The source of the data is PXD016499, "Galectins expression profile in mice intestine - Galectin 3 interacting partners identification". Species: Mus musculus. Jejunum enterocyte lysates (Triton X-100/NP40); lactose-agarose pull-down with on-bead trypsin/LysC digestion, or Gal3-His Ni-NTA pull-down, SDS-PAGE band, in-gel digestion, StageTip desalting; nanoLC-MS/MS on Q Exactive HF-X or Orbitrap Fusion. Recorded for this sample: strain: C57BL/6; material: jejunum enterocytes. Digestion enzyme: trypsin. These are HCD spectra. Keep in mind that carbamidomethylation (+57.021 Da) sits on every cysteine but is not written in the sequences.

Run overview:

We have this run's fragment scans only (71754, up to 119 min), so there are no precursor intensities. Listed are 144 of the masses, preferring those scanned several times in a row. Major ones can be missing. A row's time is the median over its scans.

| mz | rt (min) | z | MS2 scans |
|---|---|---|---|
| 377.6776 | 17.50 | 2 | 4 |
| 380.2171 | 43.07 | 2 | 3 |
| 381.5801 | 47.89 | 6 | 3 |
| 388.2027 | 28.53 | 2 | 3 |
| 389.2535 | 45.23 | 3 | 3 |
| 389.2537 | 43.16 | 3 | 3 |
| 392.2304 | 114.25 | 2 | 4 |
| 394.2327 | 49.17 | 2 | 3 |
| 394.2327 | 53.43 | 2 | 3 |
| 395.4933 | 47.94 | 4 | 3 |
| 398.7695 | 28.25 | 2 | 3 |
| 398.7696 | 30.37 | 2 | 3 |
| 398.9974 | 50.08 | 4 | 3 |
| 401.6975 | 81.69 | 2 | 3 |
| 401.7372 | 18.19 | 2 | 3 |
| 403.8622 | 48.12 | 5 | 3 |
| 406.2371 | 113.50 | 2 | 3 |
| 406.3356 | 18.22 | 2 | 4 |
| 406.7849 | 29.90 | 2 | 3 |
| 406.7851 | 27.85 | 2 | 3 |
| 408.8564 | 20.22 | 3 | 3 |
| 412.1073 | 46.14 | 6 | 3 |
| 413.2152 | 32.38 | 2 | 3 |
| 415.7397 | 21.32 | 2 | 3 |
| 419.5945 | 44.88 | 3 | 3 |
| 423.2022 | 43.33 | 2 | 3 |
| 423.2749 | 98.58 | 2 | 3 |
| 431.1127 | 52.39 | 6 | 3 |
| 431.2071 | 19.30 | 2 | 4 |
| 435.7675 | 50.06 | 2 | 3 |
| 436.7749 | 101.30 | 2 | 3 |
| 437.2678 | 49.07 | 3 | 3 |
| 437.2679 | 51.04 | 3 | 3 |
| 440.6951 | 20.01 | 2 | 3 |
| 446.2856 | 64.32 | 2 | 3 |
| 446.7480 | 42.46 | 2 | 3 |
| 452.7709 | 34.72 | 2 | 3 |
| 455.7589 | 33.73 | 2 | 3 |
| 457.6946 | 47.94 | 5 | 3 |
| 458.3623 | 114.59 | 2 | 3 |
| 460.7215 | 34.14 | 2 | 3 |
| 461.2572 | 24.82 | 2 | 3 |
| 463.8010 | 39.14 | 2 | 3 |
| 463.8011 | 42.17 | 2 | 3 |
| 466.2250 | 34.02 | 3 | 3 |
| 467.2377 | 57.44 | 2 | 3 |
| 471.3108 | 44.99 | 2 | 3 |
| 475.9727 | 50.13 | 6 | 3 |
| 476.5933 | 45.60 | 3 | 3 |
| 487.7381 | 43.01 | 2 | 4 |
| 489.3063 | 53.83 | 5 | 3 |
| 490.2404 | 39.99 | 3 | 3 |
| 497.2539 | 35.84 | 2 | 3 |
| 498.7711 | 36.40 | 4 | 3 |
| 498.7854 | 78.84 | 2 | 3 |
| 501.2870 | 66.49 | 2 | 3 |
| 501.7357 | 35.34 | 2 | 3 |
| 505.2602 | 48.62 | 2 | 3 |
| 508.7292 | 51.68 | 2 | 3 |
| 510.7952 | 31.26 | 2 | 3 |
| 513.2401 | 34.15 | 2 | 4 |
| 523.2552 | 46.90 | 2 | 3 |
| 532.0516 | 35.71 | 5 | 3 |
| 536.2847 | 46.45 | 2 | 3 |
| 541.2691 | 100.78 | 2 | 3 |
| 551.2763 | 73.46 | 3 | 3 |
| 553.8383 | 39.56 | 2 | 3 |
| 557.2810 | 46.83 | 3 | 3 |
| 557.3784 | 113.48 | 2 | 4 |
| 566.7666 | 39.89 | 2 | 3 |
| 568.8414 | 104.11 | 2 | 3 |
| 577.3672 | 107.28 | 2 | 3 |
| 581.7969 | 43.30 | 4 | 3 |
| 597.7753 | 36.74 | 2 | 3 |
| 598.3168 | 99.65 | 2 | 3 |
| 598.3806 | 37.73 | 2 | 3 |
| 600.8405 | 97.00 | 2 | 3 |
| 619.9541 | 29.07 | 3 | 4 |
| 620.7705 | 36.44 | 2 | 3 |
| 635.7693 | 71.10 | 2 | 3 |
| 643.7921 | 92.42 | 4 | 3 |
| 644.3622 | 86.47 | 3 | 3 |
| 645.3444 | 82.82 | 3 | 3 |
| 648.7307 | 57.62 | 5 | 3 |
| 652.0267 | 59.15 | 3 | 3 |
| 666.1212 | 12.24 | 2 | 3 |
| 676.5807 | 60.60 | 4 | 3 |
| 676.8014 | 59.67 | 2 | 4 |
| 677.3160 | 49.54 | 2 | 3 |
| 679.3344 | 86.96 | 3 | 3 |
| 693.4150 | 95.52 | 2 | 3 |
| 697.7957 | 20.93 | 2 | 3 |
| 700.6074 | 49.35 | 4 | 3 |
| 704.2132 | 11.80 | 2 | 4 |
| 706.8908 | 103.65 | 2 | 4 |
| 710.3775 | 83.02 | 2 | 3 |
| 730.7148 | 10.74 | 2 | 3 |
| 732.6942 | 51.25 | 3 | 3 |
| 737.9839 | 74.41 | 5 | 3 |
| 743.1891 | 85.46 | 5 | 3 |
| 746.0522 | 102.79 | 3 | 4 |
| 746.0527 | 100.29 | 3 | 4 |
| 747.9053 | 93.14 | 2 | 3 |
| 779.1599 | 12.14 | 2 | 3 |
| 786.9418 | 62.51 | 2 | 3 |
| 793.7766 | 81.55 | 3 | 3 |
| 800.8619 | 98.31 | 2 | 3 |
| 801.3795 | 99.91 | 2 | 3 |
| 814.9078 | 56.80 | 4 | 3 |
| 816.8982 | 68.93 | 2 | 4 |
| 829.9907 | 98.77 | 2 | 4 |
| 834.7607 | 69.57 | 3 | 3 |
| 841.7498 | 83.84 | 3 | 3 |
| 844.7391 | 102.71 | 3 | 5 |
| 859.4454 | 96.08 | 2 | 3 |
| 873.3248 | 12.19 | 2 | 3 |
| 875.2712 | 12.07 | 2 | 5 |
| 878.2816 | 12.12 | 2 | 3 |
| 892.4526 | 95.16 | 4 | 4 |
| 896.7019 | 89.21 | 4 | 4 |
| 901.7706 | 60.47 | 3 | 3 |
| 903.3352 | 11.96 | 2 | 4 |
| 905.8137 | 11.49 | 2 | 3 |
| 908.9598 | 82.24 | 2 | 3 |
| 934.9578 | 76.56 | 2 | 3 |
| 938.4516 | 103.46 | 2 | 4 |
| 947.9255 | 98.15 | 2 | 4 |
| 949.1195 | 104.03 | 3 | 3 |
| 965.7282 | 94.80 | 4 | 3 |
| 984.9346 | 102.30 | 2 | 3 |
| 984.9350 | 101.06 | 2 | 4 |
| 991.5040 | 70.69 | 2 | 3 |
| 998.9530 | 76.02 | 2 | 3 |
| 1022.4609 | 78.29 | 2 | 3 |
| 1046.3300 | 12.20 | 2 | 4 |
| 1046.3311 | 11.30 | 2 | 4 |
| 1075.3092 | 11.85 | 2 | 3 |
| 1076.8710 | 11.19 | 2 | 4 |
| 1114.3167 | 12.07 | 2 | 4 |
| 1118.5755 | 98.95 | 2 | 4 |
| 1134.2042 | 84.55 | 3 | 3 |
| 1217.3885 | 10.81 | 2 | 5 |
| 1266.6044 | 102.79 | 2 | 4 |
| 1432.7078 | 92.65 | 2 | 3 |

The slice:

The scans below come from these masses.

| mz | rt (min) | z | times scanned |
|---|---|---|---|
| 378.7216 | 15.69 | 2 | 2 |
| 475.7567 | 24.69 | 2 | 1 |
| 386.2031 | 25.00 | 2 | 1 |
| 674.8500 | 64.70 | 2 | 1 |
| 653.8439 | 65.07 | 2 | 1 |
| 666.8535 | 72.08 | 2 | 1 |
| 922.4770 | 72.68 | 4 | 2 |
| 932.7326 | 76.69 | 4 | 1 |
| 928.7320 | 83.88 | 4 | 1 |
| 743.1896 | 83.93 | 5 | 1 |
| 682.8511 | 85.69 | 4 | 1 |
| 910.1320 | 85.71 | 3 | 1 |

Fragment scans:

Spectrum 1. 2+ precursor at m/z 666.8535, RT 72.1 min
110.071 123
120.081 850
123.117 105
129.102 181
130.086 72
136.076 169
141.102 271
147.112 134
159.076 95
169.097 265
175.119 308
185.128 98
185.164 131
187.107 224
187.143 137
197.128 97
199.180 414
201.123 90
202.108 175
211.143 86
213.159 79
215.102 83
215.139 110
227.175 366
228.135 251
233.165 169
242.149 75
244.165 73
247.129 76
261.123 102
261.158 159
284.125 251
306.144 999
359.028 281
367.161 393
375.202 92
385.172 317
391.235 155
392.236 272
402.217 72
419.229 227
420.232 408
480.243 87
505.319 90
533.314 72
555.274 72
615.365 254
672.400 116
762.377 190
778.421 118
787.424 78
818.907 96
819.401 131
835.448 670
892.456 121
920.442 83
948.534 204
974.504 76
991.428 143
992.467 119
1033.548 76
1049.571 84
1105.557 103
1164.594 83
Ion assignments: 136.08 (Imm-Y); 141.10 (a2); 169.10 (b2); 175.12 (y1); 284.13 (b3); 367.16 (b4-H2O); 385.17 (b4); 402.22 (y3-NH3); 480.24 (b5-H2O); 555.27 (b6); 615.37 (y5); 778.42 (y6); 835.45 (y7); 948.53 (y8); 1049.57 (y9); 1164.59 (y10)
Leading candidate: (+26.02)-AADTIGYPVMIR (prob. 0.85) / anything else (prob. 0.15)

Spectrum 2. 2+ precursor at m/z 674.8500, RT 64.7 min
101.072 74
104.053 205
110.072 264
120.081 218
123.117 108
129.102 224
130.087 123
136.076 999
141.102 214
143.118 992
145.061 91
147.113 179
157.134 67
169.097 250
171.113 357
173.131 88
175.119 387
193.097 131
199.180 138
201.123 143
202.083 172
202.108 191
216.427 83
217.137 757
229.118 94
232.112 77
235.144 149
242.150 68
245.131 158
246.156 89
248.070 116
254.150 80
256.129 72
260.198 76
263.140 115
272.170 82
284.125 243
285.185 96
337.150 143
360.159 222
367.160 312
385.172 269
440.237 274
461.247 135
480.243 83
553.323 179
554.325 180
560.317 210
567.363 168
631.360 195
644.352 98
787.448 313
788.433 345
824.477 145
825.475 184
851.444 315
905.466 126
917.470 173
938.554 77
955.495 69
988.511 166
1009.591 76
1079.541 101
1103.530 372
Relative to scan 1, this peptide measures about 15.99 Da heavier. Shared peaks include scan 1's b2, b3, b4 and y1. Moved by the same mass: that scan's y5 to 631.36, y7 to 851.44.
Ion assignments: 104.05 (Imm-M); 136.08 (Imm-Y); 141.10 (a2); 169.10 (b2); 175.12 (y1); 256.13 (a3); 284.13 (b3); 367.16 (b4-H2O); 385.17 (b4); 480.24 (b5-H2O); 567.36 (y5-CH4SO); 631.36 (y5); 787.45 (y7-CH4SO); 851.44 (y7)
Leading candidate: (+26.02)-AADTIGYPVM(+15.99)IR (prob. 0.85) / anything else (prob. 0.15)

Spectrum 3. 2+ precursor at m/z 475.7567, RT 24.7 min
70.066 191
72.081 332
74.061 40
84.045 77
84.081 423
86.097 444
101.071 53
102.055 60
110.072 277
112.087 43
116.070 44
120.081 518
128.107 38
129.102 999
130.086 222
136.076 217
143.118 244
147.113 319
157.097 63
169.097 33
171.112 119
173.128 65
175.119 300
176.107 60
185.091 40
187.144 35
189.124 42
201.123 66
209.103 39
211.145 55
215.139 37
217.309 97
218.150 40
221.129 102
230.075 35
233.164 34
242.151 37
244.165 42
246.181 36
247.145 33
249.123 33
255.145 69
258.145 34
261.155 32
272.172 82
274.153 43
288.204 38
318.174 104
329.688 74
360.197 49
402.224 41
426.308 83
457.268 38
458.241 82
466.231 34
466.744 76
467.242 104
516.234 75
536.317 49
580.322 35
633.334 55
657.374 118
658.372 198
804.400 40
Ion assignments: 74.06 (Imm-T); 84.08 (Imm-K-NH3); 86.10 (Imm-L/I); 112.09 (Imm-R-NH3); 120.08 (Imm-F); 129.10 (y1-H2O); 130.09 (y1-NH3); 147.11 (y1); 221.13 (a2); 249.12 (b2); 261.16 (y2); 318.17 (y3); 402.22 (y7^2); 466.74 (p-H2O^2); 467.24 (p-NH3^2); 633.33 (b5); 804.40 (b7)
Leading candidate: FTLRDGNK (prob. 0.99)

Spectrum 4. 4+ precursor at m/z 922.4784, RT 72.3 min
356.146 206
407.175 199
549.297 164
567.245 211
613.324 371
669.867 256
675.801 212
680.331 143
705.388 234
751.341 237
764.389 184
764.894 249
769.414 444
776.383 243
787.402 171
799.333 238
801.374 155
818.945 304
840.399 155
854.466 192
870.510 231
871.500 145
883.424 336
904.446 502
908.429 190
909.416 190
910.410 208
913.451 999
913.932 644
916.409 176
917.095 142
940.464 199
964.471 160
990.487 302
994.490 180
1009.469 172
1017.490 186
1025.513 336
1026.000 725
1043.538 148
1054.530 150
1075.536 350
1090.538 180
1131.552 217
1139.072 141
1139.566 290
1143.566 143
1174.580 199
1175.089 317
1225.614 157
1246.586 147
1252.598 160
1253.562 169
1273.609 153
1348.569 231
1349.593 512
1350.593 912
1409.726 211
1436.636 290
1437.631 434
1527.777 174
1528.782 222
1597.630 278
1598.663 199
Ion assignments: 356.15 (internal PEE); 567.25 (y5); 613.32 (b11^2); 669.87 (b12^2); 680.33 (y6); 705.39 (b13^2); 769.41 (b14^2); 776.38 (y7-NH3); 818.95 (b15^2); 854.47 (b16^2); 870.51 (b8); 883.42 (y17^2); 964.47 (y9); 990.49 (y19^2); 1017.49 (y20-NH3^2); 1026.00 (y20^2); 1043.54 (y21-CH4SO^2); 1075.54 (y21^2); 1139.57 (y22^2); 1174.58 (y11-H2O); 1175.09 (y23^2)
Leading candidate: KQSKPVTTPEEIAQVATISAN(+0.98)GDKDIGNIISDAM(+15.99)K (prob. 0.75) / anything else (prob. 0.25)

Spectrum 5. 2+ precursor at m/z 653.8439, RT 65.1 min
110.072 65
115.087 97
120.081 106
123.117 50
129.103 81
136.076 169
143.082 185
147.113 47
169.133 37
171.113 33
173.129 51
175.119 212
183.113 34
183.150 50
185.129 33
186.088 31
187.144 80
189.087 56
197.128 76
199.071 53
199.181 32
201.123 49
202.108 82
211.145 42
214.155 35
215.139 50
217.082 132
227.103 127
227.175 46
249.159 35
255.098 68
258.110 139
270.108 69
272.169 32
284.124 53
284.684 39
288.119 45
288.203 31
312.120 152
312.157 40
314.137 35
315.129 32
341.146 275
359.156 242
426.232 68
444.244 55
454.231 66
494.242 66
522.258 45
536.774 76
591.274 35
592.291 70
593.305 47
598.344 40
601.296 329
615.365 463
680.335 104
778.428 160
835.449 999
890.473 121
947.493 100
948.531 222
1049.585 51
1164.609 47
Relative to scan 1, this peptide measures about 26.02 Da lighter. Recurring here: that scan's y1, y5, y6, y7, y8, y9 and y10. Moved by the same mass: that scan's b2 to 143.08, b3 to 258.11, b4 to 359.16.
Ion assignments: 115.09 (a2); 136.08 (Imm-Y); 143.08 (b2); 169.13 (internal PV-CO); 171.11 (internal IG); 175.12 (y1); 187.14 (internal TI-CO); 189.09 (internal DT-CO); 197.13 (internal PV); 199.07 (internal DT-H2O); 215.14 (internal TI); 217.08 (internal DT); 258.11 (b3); 270.11 (internal ADT-H2O); 288.12 (internal ADT); 288.20 (y2); 341.15 (b4-H2O); 359.16 (b4); 454.23 (b5-H2O); 598.34 (y5-NH3); 615.37 (y5); 778.43 (y6); 835.45 (y7); 948.53 (y8); 1049.59 (y9); 1164.61 (y10)
Leading candidate: AADTIGYPVMIR (prob. 0.99)

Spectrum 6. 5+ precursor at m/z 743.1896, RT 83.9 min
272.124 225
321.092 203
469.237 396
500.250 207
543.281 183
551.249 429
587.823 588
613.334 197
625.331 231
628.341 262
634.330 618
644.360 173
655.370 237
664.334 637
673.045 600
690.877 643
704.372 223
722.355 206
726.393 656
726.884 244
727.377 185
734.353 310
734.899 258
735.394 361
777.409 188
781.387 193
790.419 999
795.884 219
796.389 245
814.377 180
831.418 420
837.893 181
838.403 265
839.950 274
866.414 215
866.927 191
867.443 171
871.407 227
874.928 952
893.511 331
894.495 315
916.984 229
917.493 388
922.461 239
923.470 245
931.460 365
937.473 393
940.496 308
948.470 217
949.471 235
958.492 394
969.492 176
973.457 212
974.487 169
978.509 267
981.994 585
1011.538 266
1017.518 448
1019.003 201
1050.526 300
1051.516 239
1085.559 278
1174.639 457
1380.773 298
Ion assignments: -
Leading candidate: unassigned

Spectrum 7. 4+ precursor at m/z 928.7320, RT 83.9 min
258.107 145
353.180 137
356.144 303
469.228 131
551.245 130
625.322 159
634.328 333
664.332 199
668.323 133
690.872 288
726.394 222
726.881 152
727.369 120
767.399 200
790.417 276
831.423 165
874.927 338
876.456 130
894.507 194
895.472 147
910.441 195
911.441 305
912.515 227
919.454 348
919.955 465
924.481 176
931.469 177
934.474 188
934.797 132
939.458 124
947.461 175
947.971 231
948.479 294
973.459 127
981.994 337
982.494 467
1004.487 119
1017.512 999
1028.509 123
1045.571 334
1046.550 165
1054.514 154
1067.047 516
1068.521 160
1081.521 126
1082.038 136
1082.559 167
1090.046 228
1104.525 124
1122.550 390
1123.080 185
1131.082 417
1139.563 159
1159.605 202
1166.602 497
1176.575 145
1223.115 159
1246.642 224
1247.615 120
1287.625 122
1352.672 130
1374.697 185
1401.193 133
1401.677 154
Ion assignments: 356.14 (internal PEE); 469.23 (internal PEEI); 551.25 (y5); 625.32 (b11-H2O^2); 634.33 (b11^2); 664.33 (y6); 668.32 (internal PEEIAQ); 690.87 (b12^2); 726.39 (b13^2); 790.42 (b14^2); 874.93 (y17^2); 894.51 (b8-H2O); 912.52 (b8); 924.48 (p-NH3^4); 931.47 (y18^2); 948.48 (y9); 981.99 (y19^2); 982.49 (y19^2+i); 1017.51 (y20^2); 1067.05 (y21^2); 1122.55 (y22-NH3^2); 1131.08 (y22^2); 1166.60 (y23^2)
Leading candidate: (+42.01)-KQSKPVTTPEEIAQVATISANGDKDIGNIISDAMK (prob. 0.20) / K(+42.01)QSKPVTTPEEIAQVATISANGDKDIGNIISDAMK (prob. 0.05) / anything else (prob. 0.75)
Too few site-determining ions to place the modification firmly.

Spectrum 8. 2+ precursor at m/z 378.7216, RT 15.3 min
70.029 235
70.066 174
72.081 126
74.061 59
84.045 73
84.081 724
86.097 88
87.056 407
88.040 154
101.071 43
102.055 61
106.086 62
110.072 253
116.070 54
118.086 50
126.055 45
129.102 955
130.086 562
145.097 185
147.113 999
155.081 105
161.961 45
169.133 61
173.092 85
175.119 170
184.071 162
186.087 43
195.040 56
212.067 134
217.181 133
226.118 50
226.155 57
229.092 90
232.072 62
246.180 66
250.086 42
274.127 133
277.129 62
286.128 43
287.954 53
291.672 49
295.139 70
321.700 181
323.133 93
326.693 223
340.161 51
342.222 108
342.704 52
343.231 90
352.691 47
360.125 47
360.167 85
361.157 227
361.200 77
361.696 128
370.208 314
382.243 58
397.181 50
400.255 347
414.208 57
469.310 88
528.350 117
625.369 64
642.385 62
Ion assignments: 70.07 (Imm-P); 72.08 (Imm-V); 84.08 (Imm-K-NH3); 87.06 (a1); 129.10 (y1-H2O); 130.09 (y1-NH3); 147.11 (y1); 155.08 (internal GP); 212.07 (b2-NH3); 229.09 (b2); 246.18 (y2); 321.70 (y6^2); 340.16 (b3-NH3); 343.23 (y3); 370.21 (p-NH3^2); 382.24 (y4-H2O); 397.18 (b4-NH3); 400.26 (y4); 414.21 (b4); 528.35 (y5); 625.37 (y6-NH3); 642.39 (y6)
Leading candidate: NNKGPVK (prob. 0.99)

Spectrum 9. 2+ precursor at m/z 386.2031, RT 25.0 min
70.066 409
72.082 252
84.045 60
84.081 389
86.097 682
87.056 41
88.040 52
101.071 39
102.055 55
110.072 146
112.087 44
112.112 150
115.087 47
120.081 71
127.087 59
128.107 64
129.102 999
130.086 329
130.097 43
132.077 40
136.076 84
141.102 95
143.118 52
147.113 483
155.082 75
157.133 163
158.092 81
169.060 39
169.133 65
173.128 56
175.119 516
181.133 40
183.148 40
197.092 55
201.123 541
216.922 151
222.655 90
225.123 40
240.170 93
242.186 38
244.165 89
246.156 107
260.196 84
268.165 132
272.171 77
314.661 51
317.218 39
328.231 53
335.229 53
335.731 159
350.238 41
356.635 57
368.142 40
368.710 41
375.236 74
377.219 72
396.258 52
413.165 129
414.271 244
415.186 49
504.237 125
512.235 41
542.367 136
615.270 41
Ion assignments: -
Leading candidate: no reliable match

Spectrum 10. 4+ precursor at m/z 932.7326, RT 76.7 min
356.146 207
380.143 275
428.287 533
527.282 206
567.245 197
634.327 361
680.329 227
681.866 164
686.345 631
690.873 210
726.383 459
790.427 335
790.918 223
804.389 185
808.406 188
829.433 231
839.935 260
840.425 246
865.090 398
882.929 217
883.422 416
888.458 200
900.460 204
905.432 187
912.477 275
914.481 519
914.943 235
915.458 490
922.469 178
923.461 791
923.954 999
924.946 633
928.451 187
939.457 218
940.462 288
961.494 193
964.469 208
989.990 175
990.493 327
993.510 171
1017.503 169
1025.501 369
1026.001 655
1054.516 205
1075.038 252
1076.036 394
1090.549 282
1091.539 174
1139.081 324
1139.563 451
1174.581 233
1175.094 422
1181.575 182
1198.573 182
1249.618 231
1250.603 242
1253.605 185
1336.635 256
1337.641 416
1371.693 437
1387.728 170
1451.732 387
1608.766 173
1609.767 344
Ion assignments: -
Leading candidate: unassigned

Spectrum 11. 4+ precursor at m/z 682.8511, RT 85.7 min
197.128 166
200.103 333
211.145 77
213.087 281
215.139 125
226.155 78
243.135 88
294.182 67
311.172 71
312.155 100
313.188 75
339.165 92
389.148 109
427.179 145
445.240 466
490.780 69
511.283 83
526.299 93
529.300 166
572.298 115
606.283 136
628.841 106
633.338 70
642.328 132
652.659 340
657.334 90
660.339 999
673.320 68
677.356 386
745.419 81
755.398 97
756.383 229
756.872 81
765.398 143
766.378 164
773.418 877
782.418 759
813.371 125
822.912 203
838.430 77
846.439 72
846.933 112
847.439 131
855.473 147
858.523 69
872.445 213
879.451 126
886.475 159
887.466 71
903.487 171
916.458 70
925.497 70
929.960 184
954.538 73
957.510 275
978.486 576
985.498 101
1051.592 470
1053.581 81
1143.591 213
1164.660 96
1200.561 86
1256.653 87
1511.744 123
Ion assignments: 211.15 (internal IP); 213.09 (internal PD); 226.16 (b2); 312.16 (internal PDV); 389.15 (internal DCL); 427.18 (internal PDVD); 445.24 (y4); 511.28 (b5-H2O); 529.30 (b5); 572.30 (y10^2); 628.84 (y11^2); 642.33 (b6-H2O); 652.66 (y17^3); 660.34 (b6); 765.40 (y13^2); 773.42 (b7); 822.91 (y14^2); 872.45 (y15^2); 886.48 (y8); 929.96 (y16^2); 957.51 (y9); 985.50 (b9); 1143.59 (y10)
Leading candidate: KPTTTMIPDVDCLLWAIGRDPNSK (prob. 0.99)
Further peaks fit a co-eluting peptide: AQLPVVVFTFSR/2 at m/z 682.39, with 200.10 (b2); 313.19 (b3); 657.33 (y5); 855.47 (y7); 954.54 (y8); 1051.59 (y9)

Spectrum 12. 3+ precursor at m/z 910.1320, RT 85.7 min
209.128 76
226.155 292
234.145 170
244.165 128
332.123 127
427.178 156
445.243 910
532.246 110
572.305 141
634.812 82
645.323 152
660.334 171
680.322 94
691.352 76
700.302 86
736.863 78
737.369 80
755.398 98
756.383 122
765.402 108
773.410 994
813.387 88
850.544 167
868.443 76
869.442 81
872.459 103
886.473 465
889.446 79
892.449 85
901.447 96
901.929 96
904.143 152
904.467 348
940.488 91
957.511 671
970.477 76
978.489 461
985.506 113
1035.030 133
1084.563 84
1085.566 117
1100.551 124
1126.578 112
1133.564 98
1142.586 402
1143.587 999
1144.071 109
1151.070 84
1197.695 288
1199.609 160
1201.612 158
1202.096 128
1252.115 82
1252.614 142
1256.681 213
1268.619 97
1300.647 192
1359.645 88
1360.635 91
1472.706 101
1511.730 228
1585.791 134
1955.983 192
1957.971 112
Same neutral mass as scan 11, at another charge and at about the same time. Recurring here: that scan's b9, y4, y8, y9, y10, y10^2, y13^2 and y15^2.
Ion assignments: 209.13 (b2-NH3); 226.16 (b2); 234.15 (y2); 445.24 (y4); 532.25 (internal PTTTM); 572.31 (y10^2); 660.33 (b6); 680.32 (b12^2); 700.30 (internal PDVDCL); 736.86 (b13^2); 737.37 (b13^2+i); 755.40 (b7-H2O); 756.38 (b7-NH3); 765.40 (y13^2); 773.41 (b7); 869.44 (y8-NH3); 872.46 (y15^2); 886.47 (y8); 904.14 (p-H2O^3); 904.47 (p-NH3^3); 940.49 (y9-NH3); 957.51 (y9); 978.49 (b17^2); 985.51 (b9); 1035.03 (y18^2); 1084.56 (b10); 1100.55 (y19^2); 1126.58 (y10-NH3); 1133.56 (b20-H2O^2); 1142.59 (b20^2); 1143.59 (y10); 1151.07 (y20^2); 1199.61 (b11); 1201.61 (y21^2); 1252.12 (y22^2); 1252.61 (y22^2+i); 1256.68 (y11); 1300.65 (y23^2); 1359.65 (b12); 1472.71 (b13); 1585.79 (b14); 1955.98 (b17)
Leading candidate: KPTTTMIPDVDCLLWAIGRDPNSK (prob. 0.99)

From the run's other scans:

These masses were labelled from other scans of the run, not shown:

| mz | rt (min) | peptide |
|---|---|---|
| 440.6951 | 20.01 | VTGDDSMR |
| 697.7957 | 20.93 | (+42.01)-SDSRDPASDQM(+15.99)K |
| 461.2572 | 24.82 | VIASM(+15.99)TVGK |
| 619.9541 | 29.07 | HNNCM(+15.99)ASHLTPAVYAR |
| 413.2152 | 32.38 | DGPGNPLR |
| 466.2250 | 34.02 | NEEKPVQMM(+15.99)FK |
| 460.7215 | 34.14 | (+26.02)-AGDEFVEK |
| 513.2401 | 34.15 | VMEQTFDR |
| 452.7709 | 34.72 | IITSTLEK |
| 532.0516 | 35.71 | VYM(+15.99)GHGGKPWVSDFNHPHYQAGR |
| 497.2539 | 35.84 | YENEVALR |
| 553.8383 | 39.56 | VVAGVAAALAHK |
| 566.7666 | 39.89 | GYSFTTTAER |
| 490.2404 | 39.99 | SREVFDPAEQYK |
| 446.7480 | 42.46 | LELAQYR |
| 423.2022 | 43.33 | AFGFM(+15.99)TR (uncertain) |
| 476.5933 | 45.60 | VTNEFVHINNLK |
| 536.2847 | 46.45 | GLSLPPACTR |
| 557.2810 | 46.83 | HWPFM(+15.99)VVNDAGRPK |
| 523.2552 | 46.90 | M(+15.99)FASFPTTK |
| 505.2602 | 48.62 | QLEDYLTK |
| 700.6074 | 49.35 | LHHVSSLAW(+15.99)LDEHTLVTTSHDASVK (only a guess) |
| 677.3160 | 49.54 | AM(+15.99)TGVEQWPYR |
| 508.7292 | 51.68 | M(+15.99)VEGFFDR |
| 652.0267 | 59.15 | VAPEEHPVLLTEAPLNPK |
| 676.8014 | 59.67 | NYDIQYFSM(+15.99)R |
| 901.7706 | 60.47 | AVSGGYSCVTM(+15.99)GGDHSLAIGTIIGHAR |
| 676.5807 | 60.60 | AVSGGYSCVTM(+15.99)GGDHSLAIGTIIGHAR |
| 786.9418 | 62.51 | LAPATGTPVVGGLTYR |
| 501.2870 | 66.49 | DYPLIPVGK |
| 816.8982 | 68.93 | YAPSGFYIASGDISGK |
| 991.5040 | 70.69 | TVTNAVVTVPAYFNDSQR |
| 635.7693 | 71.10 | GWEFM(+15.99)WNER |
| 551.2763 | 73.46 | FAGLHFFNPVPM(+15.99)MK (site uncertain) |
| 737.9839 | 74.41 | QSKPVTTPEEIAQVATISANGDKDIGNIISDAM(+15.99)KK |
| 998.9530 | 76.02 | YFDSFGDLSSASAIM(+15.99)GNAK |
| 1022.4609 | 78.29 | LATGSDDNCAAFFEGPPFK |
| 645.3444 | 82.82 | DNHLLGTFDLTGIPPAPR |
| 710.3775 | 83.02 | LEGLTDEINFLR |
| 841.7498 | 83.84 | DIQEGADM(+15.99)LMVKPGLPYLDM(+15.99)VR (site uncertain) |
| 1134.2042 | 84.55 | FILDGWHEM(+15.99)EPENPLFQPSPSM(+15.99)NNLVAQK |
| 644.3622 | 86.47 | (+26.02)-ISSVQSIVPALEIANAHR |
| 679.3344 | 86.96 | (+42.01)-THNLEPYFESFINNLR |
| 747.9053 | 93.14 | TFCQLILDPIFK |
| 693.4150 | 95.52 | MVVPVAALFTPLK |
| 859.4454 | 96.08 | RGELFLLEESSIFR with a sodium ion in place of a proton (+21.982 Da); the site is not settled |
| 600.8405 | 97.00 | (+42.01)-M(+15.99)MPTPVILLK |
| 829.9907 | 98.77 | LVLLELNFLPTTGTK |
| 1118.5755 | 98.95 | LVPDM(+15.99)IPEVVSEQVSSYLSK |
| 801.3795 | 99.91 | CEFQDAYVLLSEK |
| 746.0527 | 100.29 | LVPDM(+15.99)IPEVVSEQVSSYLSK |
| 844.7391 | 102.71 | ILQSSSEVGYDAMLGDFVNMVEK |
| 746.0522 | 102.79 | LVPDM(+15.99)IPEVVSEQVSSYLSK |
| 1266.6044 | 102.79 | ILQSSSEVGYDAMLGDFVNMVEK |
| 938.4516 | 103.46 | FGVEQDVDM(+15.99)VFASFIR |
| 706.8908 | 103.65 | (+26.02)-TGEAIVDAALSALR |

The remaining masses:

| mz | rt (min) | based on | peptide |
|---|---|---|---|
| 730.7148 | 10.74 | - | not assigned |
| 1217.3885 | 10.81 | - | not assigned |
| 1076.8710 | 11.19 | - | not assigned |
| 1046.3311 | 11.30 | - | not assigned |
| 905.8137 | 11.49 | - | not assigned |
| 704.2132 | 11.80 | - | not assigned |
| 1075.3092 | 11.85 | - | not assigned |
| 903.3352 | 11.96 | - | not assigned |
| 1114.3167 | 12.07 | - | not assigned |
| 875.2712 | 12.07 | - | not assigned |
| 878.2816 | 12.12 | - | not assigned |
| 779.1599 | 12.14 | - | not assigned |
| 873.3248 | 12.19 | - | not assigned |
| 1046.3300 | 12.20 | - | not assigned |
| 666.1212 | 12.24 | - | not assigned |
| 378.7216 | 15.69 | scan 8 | NNKGPVK |
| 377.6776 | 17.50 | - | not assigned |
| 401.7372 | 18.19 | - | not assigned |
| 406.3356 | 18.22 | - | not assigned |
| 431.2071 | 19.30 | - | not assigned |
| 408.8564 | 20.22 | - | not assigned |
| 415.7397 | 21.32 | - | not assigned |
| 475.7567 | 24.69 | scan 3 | FTLRDGNK |
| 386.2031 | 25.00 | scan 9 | not assigned |
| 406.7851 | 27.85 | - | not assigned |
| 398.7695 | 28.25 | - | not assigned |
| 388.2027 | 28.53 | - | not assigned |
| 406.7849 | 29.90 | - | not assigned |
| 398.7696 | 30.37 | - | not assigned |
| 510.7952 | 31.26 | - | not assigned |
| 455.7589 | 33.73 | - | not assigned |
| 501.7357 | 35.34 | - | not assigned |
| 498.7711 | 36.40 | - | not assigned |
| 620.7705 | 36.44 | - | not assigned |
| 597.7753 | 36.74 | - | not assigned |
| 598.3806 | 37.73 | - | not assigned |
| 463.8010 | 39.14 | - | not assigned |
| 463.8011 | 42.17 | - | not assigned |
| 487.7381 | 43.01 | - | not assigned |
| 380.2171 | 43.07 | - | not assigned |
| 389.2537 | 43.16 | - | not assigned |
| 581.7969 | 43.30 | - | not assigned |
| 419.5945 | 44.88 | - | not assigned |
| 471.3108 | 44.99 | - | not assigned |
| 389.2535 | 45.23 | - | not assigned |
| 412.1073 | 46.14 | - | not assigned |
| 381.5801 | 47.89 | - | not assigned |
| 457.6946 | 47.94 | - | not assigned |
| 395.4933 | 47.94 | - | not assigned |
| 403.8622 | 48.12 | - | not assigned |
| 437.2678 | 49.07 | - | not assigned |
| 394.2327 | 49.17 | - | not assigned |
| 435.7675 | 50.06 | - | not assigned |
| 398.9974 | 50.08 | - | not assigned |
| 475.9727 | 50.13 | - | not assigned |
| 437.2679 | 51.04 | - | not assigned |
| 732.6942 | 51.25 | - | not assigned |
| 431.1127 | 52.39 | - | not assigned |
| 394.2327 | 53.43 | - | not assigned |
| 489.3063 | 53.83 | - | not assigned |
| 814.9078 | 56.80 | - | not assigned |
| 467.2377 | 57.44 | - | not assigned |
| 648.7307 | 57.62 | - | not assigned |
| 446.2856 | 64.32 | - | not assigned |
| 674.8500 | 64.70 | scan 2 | (+26.02)-AADTIGYPVM(+15.99)IR |
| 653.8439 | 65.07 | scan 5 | AADTIGYPVMIR |
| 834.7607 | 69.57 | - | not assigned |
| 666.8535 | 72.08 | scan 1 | (+26.02)-AADTIGYPVMIR |
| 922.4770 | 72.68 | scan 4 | KQSKPVTTPEEIAQVATISAN(+0.98)GDKDIGNIISDAM(+15.99)K (uncertain) |
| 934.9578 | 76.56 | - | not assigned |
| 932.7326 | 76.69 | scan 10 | not assigned |
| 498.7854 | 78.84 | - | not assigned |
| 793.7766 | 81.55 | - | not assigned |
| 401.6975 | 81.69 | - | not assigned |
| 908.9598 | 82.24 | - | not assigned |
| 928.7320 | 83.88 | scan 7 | (+42.01)-KQSKPVTTPEEIAQVATISANGDKDIGNIISDAMK (only a guess) |
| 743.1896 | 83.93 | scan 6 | not assigned |
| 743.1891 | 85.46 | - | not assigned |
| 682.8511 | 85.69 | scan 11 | KPTTTMIPDVDCLLWAIGRDPNSK |
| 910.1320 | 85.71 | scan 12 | KPTTTMIPDVDCLLWAIGRDPNSK |
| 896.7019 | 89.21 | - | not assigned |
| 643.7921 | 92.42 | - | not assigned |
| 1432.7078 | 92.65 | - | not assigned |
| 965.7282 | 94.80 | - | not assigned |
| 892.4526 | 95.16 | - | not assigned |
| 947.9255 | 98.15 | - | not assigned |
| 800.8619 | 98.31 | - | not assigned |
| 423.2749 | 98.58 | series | likely a PEG-type polymer or detergent, in a series 44.026 Da apart in neutral mass |
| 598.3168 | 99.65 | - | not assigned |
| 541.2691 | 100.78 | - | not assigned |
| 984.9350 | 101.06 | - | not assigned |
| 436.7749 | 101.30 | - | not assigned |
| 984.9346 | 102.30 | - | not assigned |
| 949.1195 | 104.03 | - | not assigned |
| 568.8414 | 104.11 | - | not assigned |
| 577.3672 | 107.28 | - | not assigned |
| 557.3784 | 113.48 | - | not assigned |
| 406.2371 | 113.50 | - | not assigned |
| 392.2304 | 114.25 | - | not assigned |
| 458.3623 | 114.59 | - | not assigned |